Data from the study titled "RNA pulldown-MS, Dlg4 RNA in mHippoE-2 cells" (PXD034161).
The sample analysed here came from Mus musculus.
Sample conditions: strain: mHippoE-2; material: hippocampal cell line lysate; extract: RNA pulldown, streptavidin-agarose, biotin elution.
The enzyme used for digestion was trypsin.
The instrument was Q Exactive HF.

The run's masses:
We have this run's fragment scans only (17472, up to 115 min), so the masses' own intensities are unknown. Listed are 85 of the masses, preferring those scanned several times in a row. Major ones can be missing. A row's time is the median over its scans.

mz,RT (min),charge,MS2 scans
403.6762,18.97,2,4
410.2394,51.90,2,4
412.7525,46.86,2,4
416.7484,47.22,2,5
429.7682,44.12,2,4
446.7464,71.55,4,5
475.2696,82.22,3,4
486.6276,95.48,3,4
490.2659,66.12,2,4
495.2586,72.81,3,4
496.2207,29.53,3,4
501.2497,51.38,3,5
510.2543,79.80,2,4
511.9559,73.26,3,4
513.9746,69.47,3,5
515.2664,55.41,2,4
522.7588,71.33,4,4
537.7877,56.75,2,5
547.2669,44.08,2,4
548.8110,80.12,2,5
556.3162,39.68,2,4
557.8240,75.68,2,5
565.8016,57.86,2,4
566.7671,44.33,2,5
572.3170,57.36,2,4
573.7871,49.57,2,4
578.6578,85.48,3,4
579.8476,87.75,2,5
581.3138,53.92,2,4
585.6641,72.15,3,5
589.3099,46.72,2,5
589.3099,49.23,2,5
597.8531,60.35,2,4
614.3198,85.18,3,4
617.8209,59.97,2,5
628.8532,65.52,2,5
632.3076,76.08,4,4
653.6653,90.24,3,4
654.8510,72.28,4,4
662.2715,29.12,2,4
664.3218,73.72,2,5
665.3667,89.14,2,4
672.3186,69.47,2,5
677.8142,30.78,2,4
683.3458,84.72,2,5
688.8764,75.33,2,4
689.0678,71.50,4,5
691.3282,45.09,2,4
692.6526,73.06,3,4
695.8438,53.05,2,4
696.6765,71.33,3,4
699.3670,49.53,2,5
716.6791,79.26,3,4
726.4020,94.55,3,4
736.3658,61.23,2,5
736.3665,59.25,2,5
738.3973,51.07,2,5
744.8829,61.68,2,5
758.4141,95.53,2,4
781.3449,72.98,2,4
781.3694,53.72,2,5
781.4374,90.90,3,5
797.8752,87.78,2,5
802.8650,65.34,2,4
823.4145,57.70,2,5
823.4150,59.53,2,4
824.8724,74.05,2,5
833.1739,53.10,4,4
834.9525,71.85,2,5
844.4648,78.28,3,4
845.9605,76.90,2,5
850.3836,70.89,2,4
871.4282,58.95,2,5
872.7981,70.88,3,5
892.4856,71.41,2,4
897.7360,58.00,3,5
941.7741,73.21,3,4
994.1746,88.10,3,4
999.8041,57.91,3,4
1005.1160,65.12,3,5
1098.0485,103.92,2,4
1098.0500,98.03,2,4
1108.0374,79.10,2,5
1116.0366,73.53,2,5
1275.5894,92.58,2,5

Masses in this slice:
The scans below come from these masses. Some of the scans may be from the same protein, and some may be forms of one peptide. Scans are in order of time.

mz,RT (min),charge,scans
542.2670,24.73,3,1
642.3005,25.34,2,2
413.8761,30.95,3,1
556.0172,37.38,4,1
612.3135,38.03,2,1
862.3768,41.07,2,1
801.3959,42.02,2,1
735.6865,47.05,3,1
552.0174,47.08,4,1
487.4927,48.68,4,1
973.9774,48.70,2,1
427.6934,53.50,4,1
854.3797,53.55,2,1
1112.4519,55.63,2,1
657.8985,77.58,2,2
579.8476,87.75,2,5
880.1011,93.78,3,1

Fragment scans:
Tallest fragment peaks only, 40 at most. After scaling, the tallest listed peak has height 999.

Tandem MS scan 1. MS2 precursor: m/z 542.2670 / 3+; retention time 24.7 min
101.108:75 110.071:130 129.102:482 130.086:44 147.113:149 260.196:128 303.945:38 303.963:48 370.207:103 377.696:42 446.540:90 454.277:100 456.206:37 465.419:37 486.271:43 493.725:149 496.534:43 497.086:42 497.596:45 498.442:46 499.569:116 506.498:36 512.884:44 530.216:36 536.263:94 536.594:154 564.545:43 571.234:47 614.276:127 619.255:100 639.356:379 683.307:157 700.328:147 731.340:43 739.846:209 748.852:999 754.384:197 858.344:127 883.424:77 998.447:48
Candidates:
1. KPGSKEDEN(+0.98)GQGHLK | 0.99
From: Phosphorylated adapter RNA export protein (Phax, Q9JJT9)
Explained peaks:
a1 101.108
imm. H 110.071
y1-H2O 129.102
y1-NH3 130.086
y1 147.113
y2 260.196
b4 370.207
y7^2+ 377.696
y4 454.277
b9^2+ 493.725
y14^3+ 499.569
parent-H2O^3+ 536.263
parent-NH3^3+ 536.594
int PGSKED 614.276
y6 639.356
b13^2+ 683.307
y13^2+ 700.328
b14-NH3^2+ 731.340
b14^2+ 739.846
y14^2+ 748.852
y7 754.384
y8 883.424
y9 998.447

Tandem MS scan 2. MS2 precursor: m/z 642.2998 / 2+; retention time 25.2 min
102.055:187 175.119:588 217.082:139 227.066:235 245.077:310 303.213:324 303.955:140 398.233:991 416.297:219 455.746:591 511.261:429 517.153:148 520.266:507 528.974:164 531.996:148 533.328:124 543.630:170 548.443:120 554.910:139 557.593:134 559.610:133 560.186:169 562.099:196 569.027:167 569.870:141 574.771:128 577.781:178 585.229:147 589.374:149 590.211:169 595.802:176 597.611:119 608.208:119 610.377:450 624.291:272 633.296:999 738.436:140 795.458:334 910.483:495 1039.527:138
Candidates:
1. EDEN(+0.98)GQGHLKR | 0.99
From: Phosphorylated adapter RNA export protein (Phax, Q9JJT9)
Explained peaks:
a1 102.055
y1 175.119
a2 217.082
b2-H2O 227.066
b2 245.077
y2 303.213
y7^2+ 398.233
y3 416.297
y8^2+ 455.746
y9-H2O^2+ 511.261
y9^2+ 520.266
y10^2+ 577.781
y5 610.377
parent-H2O^2+ 633.296
y6 738.436
y7 795.458
y8 910.483
y9 1039.527

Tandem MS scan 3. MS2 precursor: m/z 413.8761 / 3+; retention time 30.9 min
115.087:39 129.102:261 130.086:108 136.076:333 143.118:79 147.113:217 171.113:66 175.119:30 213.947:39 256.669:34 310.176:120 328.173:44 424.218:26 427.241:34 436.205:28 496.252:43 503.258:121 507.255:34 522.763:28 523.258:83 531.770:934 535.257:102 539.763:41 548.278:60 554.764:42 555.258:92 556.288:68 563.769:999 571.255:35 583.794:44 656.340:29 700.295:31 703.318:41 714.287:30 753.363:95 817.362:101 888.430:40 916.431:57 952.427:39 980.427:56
Candidates:
1. LGNRVEM(+15.99)NYK | 0.99
From: Phosphorylated adapter RNA export protein (Phax, Q9JJT9)
Explained peaks:
y1-H2O 129.102
y1-NH3 130.086
imm. Y 136.076
a2 143.118
y1 147.113
b2 171.113
y2 310.176
int GNR 328.173
y3 424.218
int GNRV 427.241
y8-CH4SO^2+ 503.258
y4-CH4SO 507.255
y9-CH4SO^2+ 531.770
y8^2+ 535.257
y9-H2O^2+ 554.764
y9-NH3^2+ 555.258
y9^2+ 563.769
y4 571.255
y5 700.295

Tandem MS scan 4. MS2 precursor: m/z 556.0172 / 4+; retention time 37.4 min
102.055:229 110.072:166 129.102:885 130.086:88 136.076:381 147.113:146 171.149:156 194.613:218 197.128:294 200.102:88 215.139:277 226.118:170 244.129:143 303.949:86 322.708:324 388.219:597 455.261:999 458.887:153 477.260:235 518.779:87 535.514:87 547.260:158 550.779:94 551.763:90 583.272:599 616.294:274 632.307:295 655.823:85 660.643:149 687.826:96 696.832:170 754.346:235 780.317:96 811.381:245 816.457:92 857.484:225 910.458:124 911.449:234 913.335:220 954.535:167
Candidates:
1. ELDKDLDEYM(+15.99)HGDKKPGSK | 0.99
From: Phosphorylated adapter RNA export protein (Phax, Q9JJT9)
Explained peaks:
a1 102.055
imm. H 110.072
y1-H2O 129.102
y1-NH3 130.086
imm. Y 136.076
y1 147.113
y4^2+ 194.613
a2 215.139
int DK 244.129
y6^2+ 322.708
y4 388.219
y9^2+ 477.260
y10-CH4SO^2+ 518.779
y10^2+ 550.779
parent-NH3^4+ 551.763
b5-H2O 583.272
y11^2+ 632.307
y12-H2O^2+ 687.826
y12^2+ 696.832
y13^2+ 754.346
b13-H2O^2+ 780.317
b7-H2O 811.381
y8 816.457

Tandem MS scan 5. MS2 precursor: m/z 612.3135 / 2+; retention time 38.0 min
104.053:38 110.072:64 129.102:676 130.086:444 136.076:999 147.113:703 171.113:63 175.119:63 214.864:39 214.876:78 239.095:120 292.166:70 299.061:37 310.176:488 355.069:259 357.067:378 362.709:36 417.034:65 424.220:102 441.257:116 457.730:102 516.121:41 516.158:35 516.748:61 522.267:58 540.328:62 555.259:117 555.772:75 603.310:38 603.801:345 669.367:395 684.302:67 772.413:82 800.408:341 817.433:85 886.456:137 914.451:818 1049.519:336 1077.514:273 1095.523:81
Against scan 3, this peptide measures about 15.99 Da lighter. Recurring here: scan 3's b2, y1, y2 and y3. Shifted by that mass, divided by the ion's charge: scan 3's y4 to 555.259, y5 to 684.302, y9^2+ to 555.772.
Candidates:
1. LGNRVEMNYK | 0.99
From: Phosphorylated adapter RNA export protein (Phax, Q9JJT9)
Explained peaks:
imm. M 104.053
y1-H2O 129.102
y1-NH3 130.086
imm. Y 136.076
y1 147.113
b2 171.113
y2-H2O 292.166
y2 310.176
y3 424.220
b4 441.257
b8^2+ 457.730
b5 540.328
y4 555.259
y9^2+ 555.772
parent-H2O^2+ 603.310
parent-NH3^2+ 603.801
b6 669.367
y5 684.302
a7 772.413
b7 800.408
a8 886.456
b8 914.451
a9 1049.519
b9 1077.514

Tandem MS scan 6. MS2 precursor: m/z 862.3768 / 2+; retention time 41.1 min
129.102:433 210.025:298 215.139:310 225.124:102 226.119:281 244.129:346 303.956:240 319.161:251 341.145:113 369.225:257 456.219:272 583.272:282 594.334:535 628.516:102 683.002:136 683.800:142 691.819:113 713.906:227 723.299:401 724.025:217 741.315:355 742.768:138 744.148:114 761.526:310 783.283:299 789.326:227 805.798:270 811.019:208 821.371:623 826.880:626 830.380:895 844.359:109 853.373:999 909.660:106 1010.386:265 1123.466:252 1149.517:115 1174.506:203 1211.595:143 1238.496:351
Candidates:
1. ELDKDLDEYM(+15.99)HGDK | 0.99
From: Phosphorylated adapter RNA export protein (Phax, Q9JJT9)
Explained peaks:
y1-H2O 129.102
a2 215.139
b2-H2O 225.124
y2-H2O 244.129
y3 319.161
y4 456.219
b5-H2O 583.272
y11^2+ 683.800
b12-NH3^2+ 723.299
y12^2+ 741.315
b13^2+ 789.326
parent-CH4SO^2+ 830.380
parent-H2O^2+ 853.373
y8 1010.386
y9 1123.466
y10-CH4SO 1174.506
y10 1238.496

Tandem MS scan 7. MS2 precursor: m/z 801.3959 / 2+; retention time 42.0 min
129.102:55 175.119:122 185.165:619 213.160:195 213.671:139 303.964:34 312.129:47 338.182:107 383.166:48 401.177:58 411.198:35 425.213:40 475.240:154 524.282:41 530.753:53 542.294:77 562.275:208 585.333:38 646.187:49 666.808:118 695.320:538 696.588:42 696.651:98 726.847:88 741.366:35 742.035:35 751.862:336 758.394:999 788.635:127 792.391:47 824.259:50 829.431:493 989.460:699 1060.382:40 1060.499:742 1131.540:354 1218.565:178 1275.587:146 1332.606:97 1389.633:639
Candidates:
1. VLGGGSAAC(+57.02)APVSHYR | 0.99
From: Phosphorylated adapter RNA export protein (Phax, Q9JJT9)
Explained peaks:
y1 175.119
a2 185.165
b2 213.160
y2 338.182
y3 475.240
b7-H2O 524.282
y9^2+ 530.753
b7 542.294
y4 562.275
y13^2+ 666.808
y14^2+ 695.320
y6-NH3 741.366
y15^2+ 751.862
y6 758.394
parent-H2O^2+ 792.391
y7 829.431
y8 989.460
y9 1060.499
y10 1131.540
y11 1218.565
y12 1275.587
y13 1332.606
y14 1389.633

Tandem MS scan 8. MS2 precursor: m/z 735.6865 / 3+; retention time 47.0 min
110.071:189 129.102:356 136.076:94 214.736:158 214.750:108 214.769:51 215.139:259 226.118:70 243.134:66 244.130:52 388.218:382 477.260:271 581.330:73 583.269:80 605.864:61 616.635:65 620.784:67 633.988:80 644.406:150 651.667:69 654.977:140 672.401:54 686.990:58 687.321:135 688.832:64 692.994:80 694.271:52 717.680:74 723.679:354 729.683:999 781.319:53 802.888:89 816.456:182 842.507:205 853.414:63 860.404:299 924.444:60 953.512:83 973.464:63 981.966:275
Relative to scan 4, this peptide measures about 16.00 Da lighter. Shared peaks include scan 4's y4, y8 and y9^2+. Moved by the same mass, divided by the ion's charge: that scan's y12^2+ to 688.832.
Candidates:
1. ELDKDLDEYMHGDKKPGSK | 0.99
From: Phosphorylated adapter RNA export protein (Phax, Q9JJT9)
Explained peaks:
imm. H 110.071
y1-H2O 129.102
imm. Y 136.076
a2 215.139
b2 243.134
int DK 244.130
y4 388.218
y9^2+ 477.260
b5-H2O 583.269
y16^3+ 616.635
y6 644.406
y17^3+ 654.977
y12^2+ 688.832
parent-H2O^3+ 729.683
b13^2+ 781.319
y14^2+ 802.888
y8 816.456
y15^2+ 860.404
y16^2+ 924.444
y9 953.512
y17^2+ 981.966

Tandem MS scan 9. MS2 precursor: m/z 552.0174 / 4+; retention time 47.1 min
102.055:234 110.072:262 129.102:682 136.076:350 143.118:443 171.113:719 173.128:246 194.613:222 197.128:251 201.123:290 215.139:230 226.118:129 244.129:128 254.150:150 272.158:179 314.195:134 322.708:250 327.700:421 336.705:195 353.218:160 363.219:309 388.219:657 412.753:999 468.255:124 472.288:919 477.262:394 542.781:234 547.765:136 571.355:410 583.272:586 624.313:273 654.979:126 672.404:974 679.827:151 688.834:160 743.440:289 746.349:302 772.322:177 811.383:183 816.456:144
Same neutral mass as scan 8, at another charge and at about the same time. Recurring here: scan 8's y4, y8, y9^2+, y12^2+ and y17^3+.
Candidates:
1. ELDKDLDEYMHGDKKPGSK | 0.99
From: Phosphorylated adapter RNA export protein (Phax, Q9JJT9)
Explained peaks:
a1 102.055
imm. H 110.072
y1-H2O 129.102
imm. Y 136.076
y4^2+ 194.613
a2 215.139
int DK 244.129
y6-NH3^2+ 314.195
y6^2+ 322.708
y4 388.219
y9^2+ 477.262
y10^2+ 542.781
parent-NH3^4+ 547.765
b5-H2O 583.272
y11^2+ 624.313
y17^3+ 654.979
y12-H2O^2+ 679.827
y12^2+ 688.834
y13^2+ 746.349
b13-H2O^2+ 772.322
b7-H2O 811.383
y8 816.456

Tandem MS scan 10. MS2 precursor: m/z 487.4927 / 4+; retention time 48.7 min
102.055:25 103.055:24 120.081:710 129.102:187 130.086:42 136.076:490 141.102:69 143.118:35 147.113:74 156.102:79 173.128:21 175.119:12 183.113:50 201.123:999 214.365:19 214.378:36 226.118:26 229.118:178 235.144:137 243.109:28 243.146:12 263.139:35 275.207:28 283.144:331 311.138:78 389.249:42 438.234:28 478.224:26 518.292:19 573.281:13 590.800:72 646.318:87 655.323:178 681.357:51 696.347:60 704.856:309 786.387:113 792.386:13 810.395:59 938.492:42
Candidates:
1. DIFYVENQKEYENKK | 0.99
From: Phosphorylated adapter RNA export protein (Phax, Q9JJT9)
Explained peaks:
imm. E 102.055
imm. F 120.081
y1-H2O 129.102
y1-NH3 130.086
imm. Y 136.076
y1 147.113
a2 201.123
b2 229.118
int YV-CO 235.144
int NQ 243.109
int NK 243.146
int YV 263.139
y2 275.207
int FY-CO 283.144
int FY 311.138
y3 389.249
y4 518.292
y9^2+ 590.800
y10-H2O^2+ 646.318
y10^2+ 655.323
y5 681.357
y11-NH3^2+ 696.347
y11^2+ 704.856
y12^2+ 786.387
y6-H2O 792.386
y6 810.395
y7 938.492

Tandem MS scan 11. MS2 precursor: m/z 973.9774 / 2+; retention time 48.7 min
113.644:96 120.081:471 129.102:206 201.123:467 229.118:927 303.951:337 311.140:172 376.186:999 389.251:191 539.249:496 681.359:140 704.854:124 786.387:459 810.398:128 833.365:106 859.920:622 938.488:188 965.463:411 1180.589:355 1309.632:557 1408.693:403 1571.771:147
The same neutral mass as scan 10, at another charge and at about the same time. Recurring here: scan 10's b2, y3, y5, y6, y7, y11^2+ and y12^2+.
Candidates:
1. DIFYVENQKEYENKK | 0.99
From: Phosphorylated adapter RNA export protein (Phax, Q9JJT9)
Explained peaks:
imm. F 120.081
y1-H2O 129.102
a2 201.123
b2 229.118
int FY 311.140
b3 376.186
y3 389.251
b4 539.249
y5 681.359
y11^2+ 704.854
y12^2+ 786.387
y6 810.398
y13^2+ 859.920
y7 938.488
parent-NH3^2+ 965.463
y9 1180.589
y10 1309.632
y11 1408.693
y12 1571.771

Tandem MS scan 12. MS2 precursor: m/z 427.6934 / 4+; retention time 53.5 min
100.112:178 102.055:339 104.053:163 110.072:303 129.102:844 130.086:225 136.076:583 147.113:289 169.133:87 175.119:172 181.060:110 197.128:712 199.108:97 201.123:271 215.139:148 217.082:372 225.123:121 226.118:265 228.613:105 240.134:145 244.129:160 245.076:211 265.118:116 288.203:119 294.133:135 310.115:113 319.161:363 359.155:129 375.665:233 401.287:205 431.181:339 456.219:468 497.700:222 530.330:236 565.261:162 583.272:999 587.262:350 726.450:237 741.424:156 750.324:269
Compared with scan 8, the neutral mass is about 497.29 Da lighter. Moved by the same mass, divided by the ion's charge: that scan's y6 to 147.113 (y1 here), y8 to 319.161 (y3 here), y9 to 456.219 (y4 here), y9^2+ to 228.613 (y4^2+ here).
Candidates:
1. ELDKDLDEYMHGDK | 0.90
From: Phosphorylated adapter RNA export protein (Phax, Q9JJT9)
Explained peaks:
a1 102.055
imm. M 104.053
imm. H 110.072
y1-H2O 129.102
y1-NH3 130.086
imm. Y 136.076
y1 147.113
a2 215.139
int DE-CO 217.082
b2-H2O 225.123
y4^2+ 228.613
y2-H2O 244.129
int DE 245.076
y5^2+ 294.133
int HGD 310.115
y3 319.161
int DKD 359.155
y6^2+ 375.665
y7-H2O^2+ 431.181
y4 456.219
y8^2+ 497.700
b5-H2O 583.272
y5 587.262
y6 750.324

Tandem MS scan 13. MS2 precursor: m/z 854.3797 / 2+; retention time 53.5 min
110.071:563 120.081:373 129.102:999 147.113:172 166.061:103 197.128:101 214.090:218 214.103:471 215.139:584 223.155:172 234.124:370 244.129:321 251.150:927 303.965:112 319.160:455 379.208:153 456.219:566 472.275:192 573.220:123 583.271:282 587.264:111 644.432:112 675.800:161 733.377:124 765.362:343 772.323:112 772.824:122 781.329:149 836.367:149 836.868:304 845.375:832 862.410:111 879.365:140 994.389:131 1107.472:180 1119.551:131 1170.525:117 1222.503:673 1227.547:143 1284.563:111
Same neutral mass as scan 12, in a different charge state and at about the same time. The peaks in common include that scan's y1, y3, y4 and y5.
Candidates:
1. ELDKDLDEYMHGDK | 0.99
From: Phosphorylated adapter RNA export protein (Phax, Q9JJT9)
Explained peaks:
imm. H 110.071
y1-H2O 129.102
y1 147.113
a2 215.139
y2-H2O 244.129
y3 319.160
y4 456.219
b5-H2O 583.271
y5 587.264
y11^2+ 675.800
b13-H2O^2+ 772.323
b13-H2O^2+ iso1 772.824
b13^2+ 781.329
parent-H2O^2+ 845.375
y7 879.365
y8 994.389
y9 1107.472
y10 1222.503

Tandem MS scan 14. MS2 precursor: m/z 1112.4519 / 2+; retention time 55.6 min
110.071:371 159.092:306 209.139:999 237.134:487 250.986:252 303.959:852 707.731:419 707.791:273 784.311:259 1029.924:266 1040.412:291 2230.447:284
Candidates:
1. HVDSSEESLDSDDDC(+57.02)SLWK | 0.60
2. another sequence or form | 0.40
From: Phosphorylated adapter RNA export protein (Phax, Q9JJT9), if the peptide is right
Explained peaks:
imm. H 110.071
imm. W 159.092
a2 209.139
b2 237.134
b7 784.311

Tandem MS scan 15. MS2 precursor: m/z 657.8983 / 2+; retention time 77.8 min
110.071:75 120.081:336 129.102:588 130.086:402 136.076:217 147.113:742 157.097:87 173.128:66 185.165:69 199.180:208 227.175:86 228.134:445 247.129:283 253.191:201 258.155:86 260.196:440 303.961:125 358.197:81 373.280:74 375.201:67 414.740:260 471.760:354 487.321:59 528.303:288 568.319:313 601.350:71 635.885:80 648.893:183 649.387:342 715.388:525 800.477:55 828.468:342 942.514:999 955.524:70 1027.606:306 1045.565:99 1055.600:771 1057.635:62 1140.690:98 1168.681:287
Candidates:
1. RTPGGVFLNLLK | 0.99
From: Phosphorylated adapter RNA export protein (Phax, Q9JJT9)
Explained peaks:
imm. F 120.081
y1-H2O 129.102
y1-NH3 130.086
y1 147.113
int GV 157.097
int LL-CO 199.180
int LL 227.175
int LN 228.134
b2 258.155
y2 260.196
b7^2+ 358.197
y3 373.280
int FLN 375.201
b8^2+ 414.740
b9^2+ 471.760
y4 487.321
b10^2+ 528.303
b6 568.319
parent-H2O^2+ 648.893
parent-NH3^2+ 649.387
b7 715.388
a8 800.477
b8 828.468
b9 942.514
a10 1027.606
b10 1055.600
y10 1057.635
a11 1140.690
b11 1168.681

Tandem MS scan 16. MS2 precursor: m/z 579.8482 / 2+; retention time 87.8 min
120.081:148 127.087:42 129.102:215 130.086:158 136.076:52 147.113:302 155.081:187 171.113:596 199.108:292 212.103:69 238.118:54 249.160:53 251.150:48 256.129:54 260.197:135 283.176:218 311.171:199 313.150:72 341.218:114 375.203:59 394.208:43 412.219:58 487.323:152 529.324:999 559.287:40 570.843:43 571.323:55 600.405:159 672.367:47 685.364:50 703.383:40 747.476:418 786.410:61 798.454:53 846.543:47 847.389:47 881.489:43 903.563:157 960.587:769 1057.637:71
Against scan 15, this peptide measures about 156.10 Da lighter. Shared peaks include that scan's y1, y2, y4 and y10. Shifted by that mass: scan 15's b6 to 412.219 (b5 here), b7 to 559.287 (b6 here), b8 to 672.367 (b7 here), b9 to 786.410 (b8 here).
Candidates:
1. TPGGVFLNLLK | 0.99
From: Phosphorylated adapter RNA export protein (Phax, Q9JJT9)
Explained peaks:
imm. F 120.081
int PG-CO 127.087
y1-H2O 129.102
y1-NH3 130.086
y1 147.113
int PG 155.081
a2 171.113
b2 199.108
int PGG 212.103
b3-H2O 238.118
b3 256.129
y2 260.197
int PGGV 311.171
b4 313.150
int LNL 341.218
int FLN 375.203
b5-H2O 394.208
b5 412.219
y4 487.323
y10^2+ 529.324
b6 559.287
parent-H2O^2+ 570.843
int PGGVFL 571.323
y5 600.405
b7 672.367
y6 747.476
b8 786.410
y7 846.543
b9-H2O 881.489
y8 903.563
y9 960.587
y10 1057.637

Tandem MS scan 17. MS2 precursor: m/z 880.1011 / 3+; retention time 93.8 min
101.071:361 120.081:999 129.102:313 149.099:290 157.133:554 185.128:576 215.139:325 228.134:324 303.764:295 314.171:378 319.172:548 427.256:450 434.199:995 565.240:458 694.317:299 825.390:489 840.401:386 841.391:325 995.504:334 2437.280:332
Candidates:
1. AIELLMETAEVEQNGGLFIM(+15.99)NGSR | 0.60
2. another sequence or form | 0.40
From: Phosphorylated adapter RNA export protein (Phax, Q9JJT9), if the peptide is right
Explained peaks:
imm. Q 101.071
imm. F 120.081
a2 157.133
b2 185.128
int GGL 228.134
b3 314.171
y3 319.172
b4 427.256
y15-NH3^2+ 825.390
y7 840.401

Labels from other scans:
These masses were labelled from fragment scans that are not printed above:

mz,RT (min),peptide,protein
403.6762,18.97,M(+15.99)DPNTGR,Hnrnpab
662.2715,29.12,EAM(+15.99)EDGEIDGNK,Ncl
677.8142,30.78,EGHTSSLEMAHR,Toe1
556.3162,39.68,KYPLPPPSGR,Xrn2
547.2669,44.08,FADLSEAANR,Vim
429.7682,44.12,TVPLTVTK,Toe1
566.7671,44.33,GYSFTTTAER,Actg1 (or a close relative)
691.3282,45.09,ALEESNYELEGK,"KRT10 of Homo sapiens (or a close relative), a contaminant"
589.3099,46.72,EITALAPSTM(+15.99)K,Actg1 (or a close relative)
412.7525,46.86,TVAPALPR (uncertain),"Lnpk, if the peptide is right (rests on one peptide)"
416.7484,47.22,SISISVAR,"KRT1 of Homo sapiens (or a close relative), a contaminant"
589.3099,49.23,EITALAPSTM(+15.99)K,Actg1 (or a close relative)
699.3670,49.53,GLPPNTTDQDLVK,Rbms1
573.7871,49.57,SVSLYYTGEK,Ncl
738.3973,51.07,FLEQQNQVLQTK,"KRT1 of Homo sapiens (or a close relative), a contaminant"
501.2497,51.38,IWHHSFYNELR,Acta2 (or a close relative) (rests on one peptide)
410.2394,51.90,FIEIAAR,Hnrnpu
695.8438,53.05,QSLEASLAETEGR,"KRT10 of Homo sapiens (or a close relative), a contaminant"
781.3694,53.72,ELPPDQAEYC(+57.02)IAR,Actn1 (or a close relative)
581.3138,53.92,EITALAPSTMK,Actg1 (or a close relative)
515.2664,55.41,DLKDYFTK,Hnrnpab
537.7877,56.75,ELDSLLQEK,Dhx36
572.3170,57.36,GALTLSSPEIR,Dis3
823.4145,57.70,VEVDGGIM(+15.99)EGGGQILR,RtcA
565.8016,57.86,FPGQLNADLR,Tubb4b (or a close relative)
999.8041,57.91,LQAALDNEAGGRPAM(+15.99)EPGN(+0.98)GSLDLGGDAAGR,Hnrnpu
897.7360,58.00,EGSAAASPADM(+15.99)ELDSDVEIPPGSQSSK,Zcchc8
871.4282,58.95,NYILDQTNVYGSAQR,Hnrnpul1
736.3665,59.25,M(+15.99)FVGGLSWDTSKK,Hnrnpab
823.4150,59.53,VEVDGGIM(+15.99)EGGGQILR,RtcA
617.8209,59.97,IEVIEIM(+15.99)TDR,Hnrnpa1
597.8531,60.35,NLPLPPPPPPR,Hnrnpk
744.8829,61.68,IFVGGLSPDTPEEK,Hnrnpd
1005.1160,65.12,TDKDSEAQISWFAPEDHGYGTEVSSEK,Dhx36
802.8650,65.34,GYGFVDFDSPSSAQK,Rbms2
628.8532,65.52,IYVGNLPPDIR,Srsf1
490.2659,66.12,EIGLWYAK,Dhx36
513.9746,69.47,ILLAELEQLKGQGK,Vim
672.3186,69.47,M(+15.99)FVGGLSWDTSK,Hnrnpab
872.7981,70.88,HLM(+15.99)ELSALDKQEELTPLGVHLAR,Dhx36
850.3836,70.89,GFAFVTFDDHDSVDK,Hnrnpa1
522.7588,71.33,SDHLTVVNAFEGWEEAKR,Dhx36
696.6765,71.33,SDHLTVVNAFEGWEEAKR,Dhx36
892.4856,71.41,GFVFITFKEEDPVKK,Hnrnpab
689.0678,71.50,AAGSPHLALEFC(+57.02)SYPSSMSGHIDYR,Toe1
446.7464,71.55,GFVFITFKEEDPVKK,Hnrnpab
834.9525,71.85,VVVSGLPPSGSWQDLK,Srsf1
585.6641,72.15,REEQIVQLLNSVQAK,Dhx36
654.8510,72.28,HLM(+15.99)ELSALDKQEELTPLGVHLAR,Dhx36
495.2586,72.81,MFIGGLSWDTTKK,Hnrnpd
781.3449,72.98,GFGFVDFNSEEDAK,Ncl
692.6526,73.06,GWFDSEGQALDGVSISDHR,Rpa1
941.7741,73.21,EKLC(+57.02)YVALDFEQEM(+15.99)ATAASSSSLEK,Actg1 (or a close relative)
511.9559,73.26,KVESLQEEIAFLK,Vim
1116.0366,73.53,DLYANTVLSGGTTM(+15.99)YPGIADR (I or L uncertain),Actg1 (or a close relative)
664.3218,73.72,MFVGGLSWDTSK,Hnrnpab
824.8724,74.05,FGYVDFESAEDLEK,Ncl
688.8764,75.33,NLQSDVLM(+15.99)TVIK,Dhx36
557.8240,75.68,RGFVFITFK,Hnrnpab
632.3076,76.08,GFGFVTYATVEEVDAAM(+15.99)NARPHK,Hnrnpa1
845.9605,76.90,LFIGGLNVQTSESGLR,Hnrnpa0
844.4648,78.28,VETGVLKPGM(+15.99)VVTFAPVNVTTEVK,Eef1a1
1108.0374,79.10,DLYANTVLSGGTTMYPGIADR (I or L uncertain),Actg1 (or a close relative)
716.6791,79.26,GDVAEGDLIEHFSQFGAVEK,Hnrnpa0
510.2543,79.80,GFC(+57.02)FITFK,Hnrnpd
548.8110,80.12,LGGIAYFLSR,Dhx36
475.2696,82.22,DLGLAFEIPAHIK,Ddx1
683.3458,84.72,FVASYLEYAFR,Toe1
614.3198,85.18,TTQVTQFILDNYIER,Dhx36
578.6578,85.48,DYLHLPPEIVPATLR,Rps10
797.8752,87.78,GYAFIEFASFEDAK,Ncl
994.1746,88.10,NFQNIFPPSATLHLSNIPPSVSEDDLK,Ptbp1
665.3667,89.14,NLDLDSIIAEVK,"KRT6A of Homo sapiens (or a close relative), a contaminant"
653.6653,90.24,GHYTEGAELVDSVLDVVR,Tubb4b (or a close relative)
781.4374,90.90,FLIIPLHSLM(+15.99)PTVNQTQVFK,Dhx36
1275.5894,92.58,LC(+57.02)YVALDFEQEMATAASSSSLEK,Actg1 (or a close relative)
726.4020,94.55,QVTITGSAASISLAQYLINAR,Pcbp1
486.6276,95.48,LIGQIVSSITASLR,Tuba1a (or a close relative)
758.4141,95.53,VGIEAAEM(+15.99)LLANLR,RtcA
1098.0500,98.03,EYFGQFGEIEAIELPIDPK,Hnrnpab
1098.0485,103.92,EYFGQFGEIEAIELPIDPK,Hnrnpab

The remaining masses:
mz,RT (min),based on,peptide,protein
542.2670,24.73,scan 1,KPGSKEDEN(+0.98)GQGHLK,Phax
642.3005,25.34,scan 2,EDEN(+0.98)GQGHLKR,Phax
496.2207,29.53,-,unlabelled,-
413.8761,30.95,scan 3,LGNRVEM(+15.99)NYK,Phax
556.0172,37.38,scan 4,ELDKDLDEYM(+15.99)HGDKKPGSK,Phax
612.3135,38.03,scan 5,LGNRVEMNYK,Phax
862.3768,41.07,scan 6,ELDKDLDEYM(+15.99)HGDK,Phax
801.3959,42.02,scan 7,VLGGGSAAC(+57.02)APVSHYR,Phax
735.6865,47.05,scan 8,ELDKDLDEYMHGDKKPGSK,Phax
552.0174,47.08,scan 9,ELDKDLDEYMHGDKKPGSK,Phax
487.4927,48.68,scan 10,DIFYVENQKEYENKK,Phax
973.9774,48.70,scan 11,DIFYVENQKEYENKK,Phax
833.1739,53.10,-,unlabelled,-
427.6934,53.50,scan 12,ELDKDLDEYMHGDK,Phax
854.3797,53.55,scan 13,ELDKDLDEYMHGDK,Phax
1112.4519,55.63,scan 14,HVDSSEESLDSDDDC(+57.02)SLWK (uncertain),"Phax, if the peptide is right"
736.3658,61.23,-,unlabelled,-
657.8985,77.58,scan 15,RTPGGVFLNLLK,Phax
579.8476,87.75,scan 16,TPGGVFLNLLK,Phax
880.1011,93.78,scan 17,AIELLMETAEVEQNGGLFIM(+15.99)NGSR (uncertain),"Phax, if the peptide is right"

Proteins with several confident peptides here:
- Scans 1, 2, 3, 4, 5, 6, 7, 8, 9, 10, 11, 12, 13, 15 and 16: 9 peptides of Phosphorylated adapter RNA export protein (Phax, Q9JJT9). These scans cover residues 34-49, 161-190, 198-207, 274-285 and 297-311 of its 385 residues. Scans 14 and 17 may belong here too.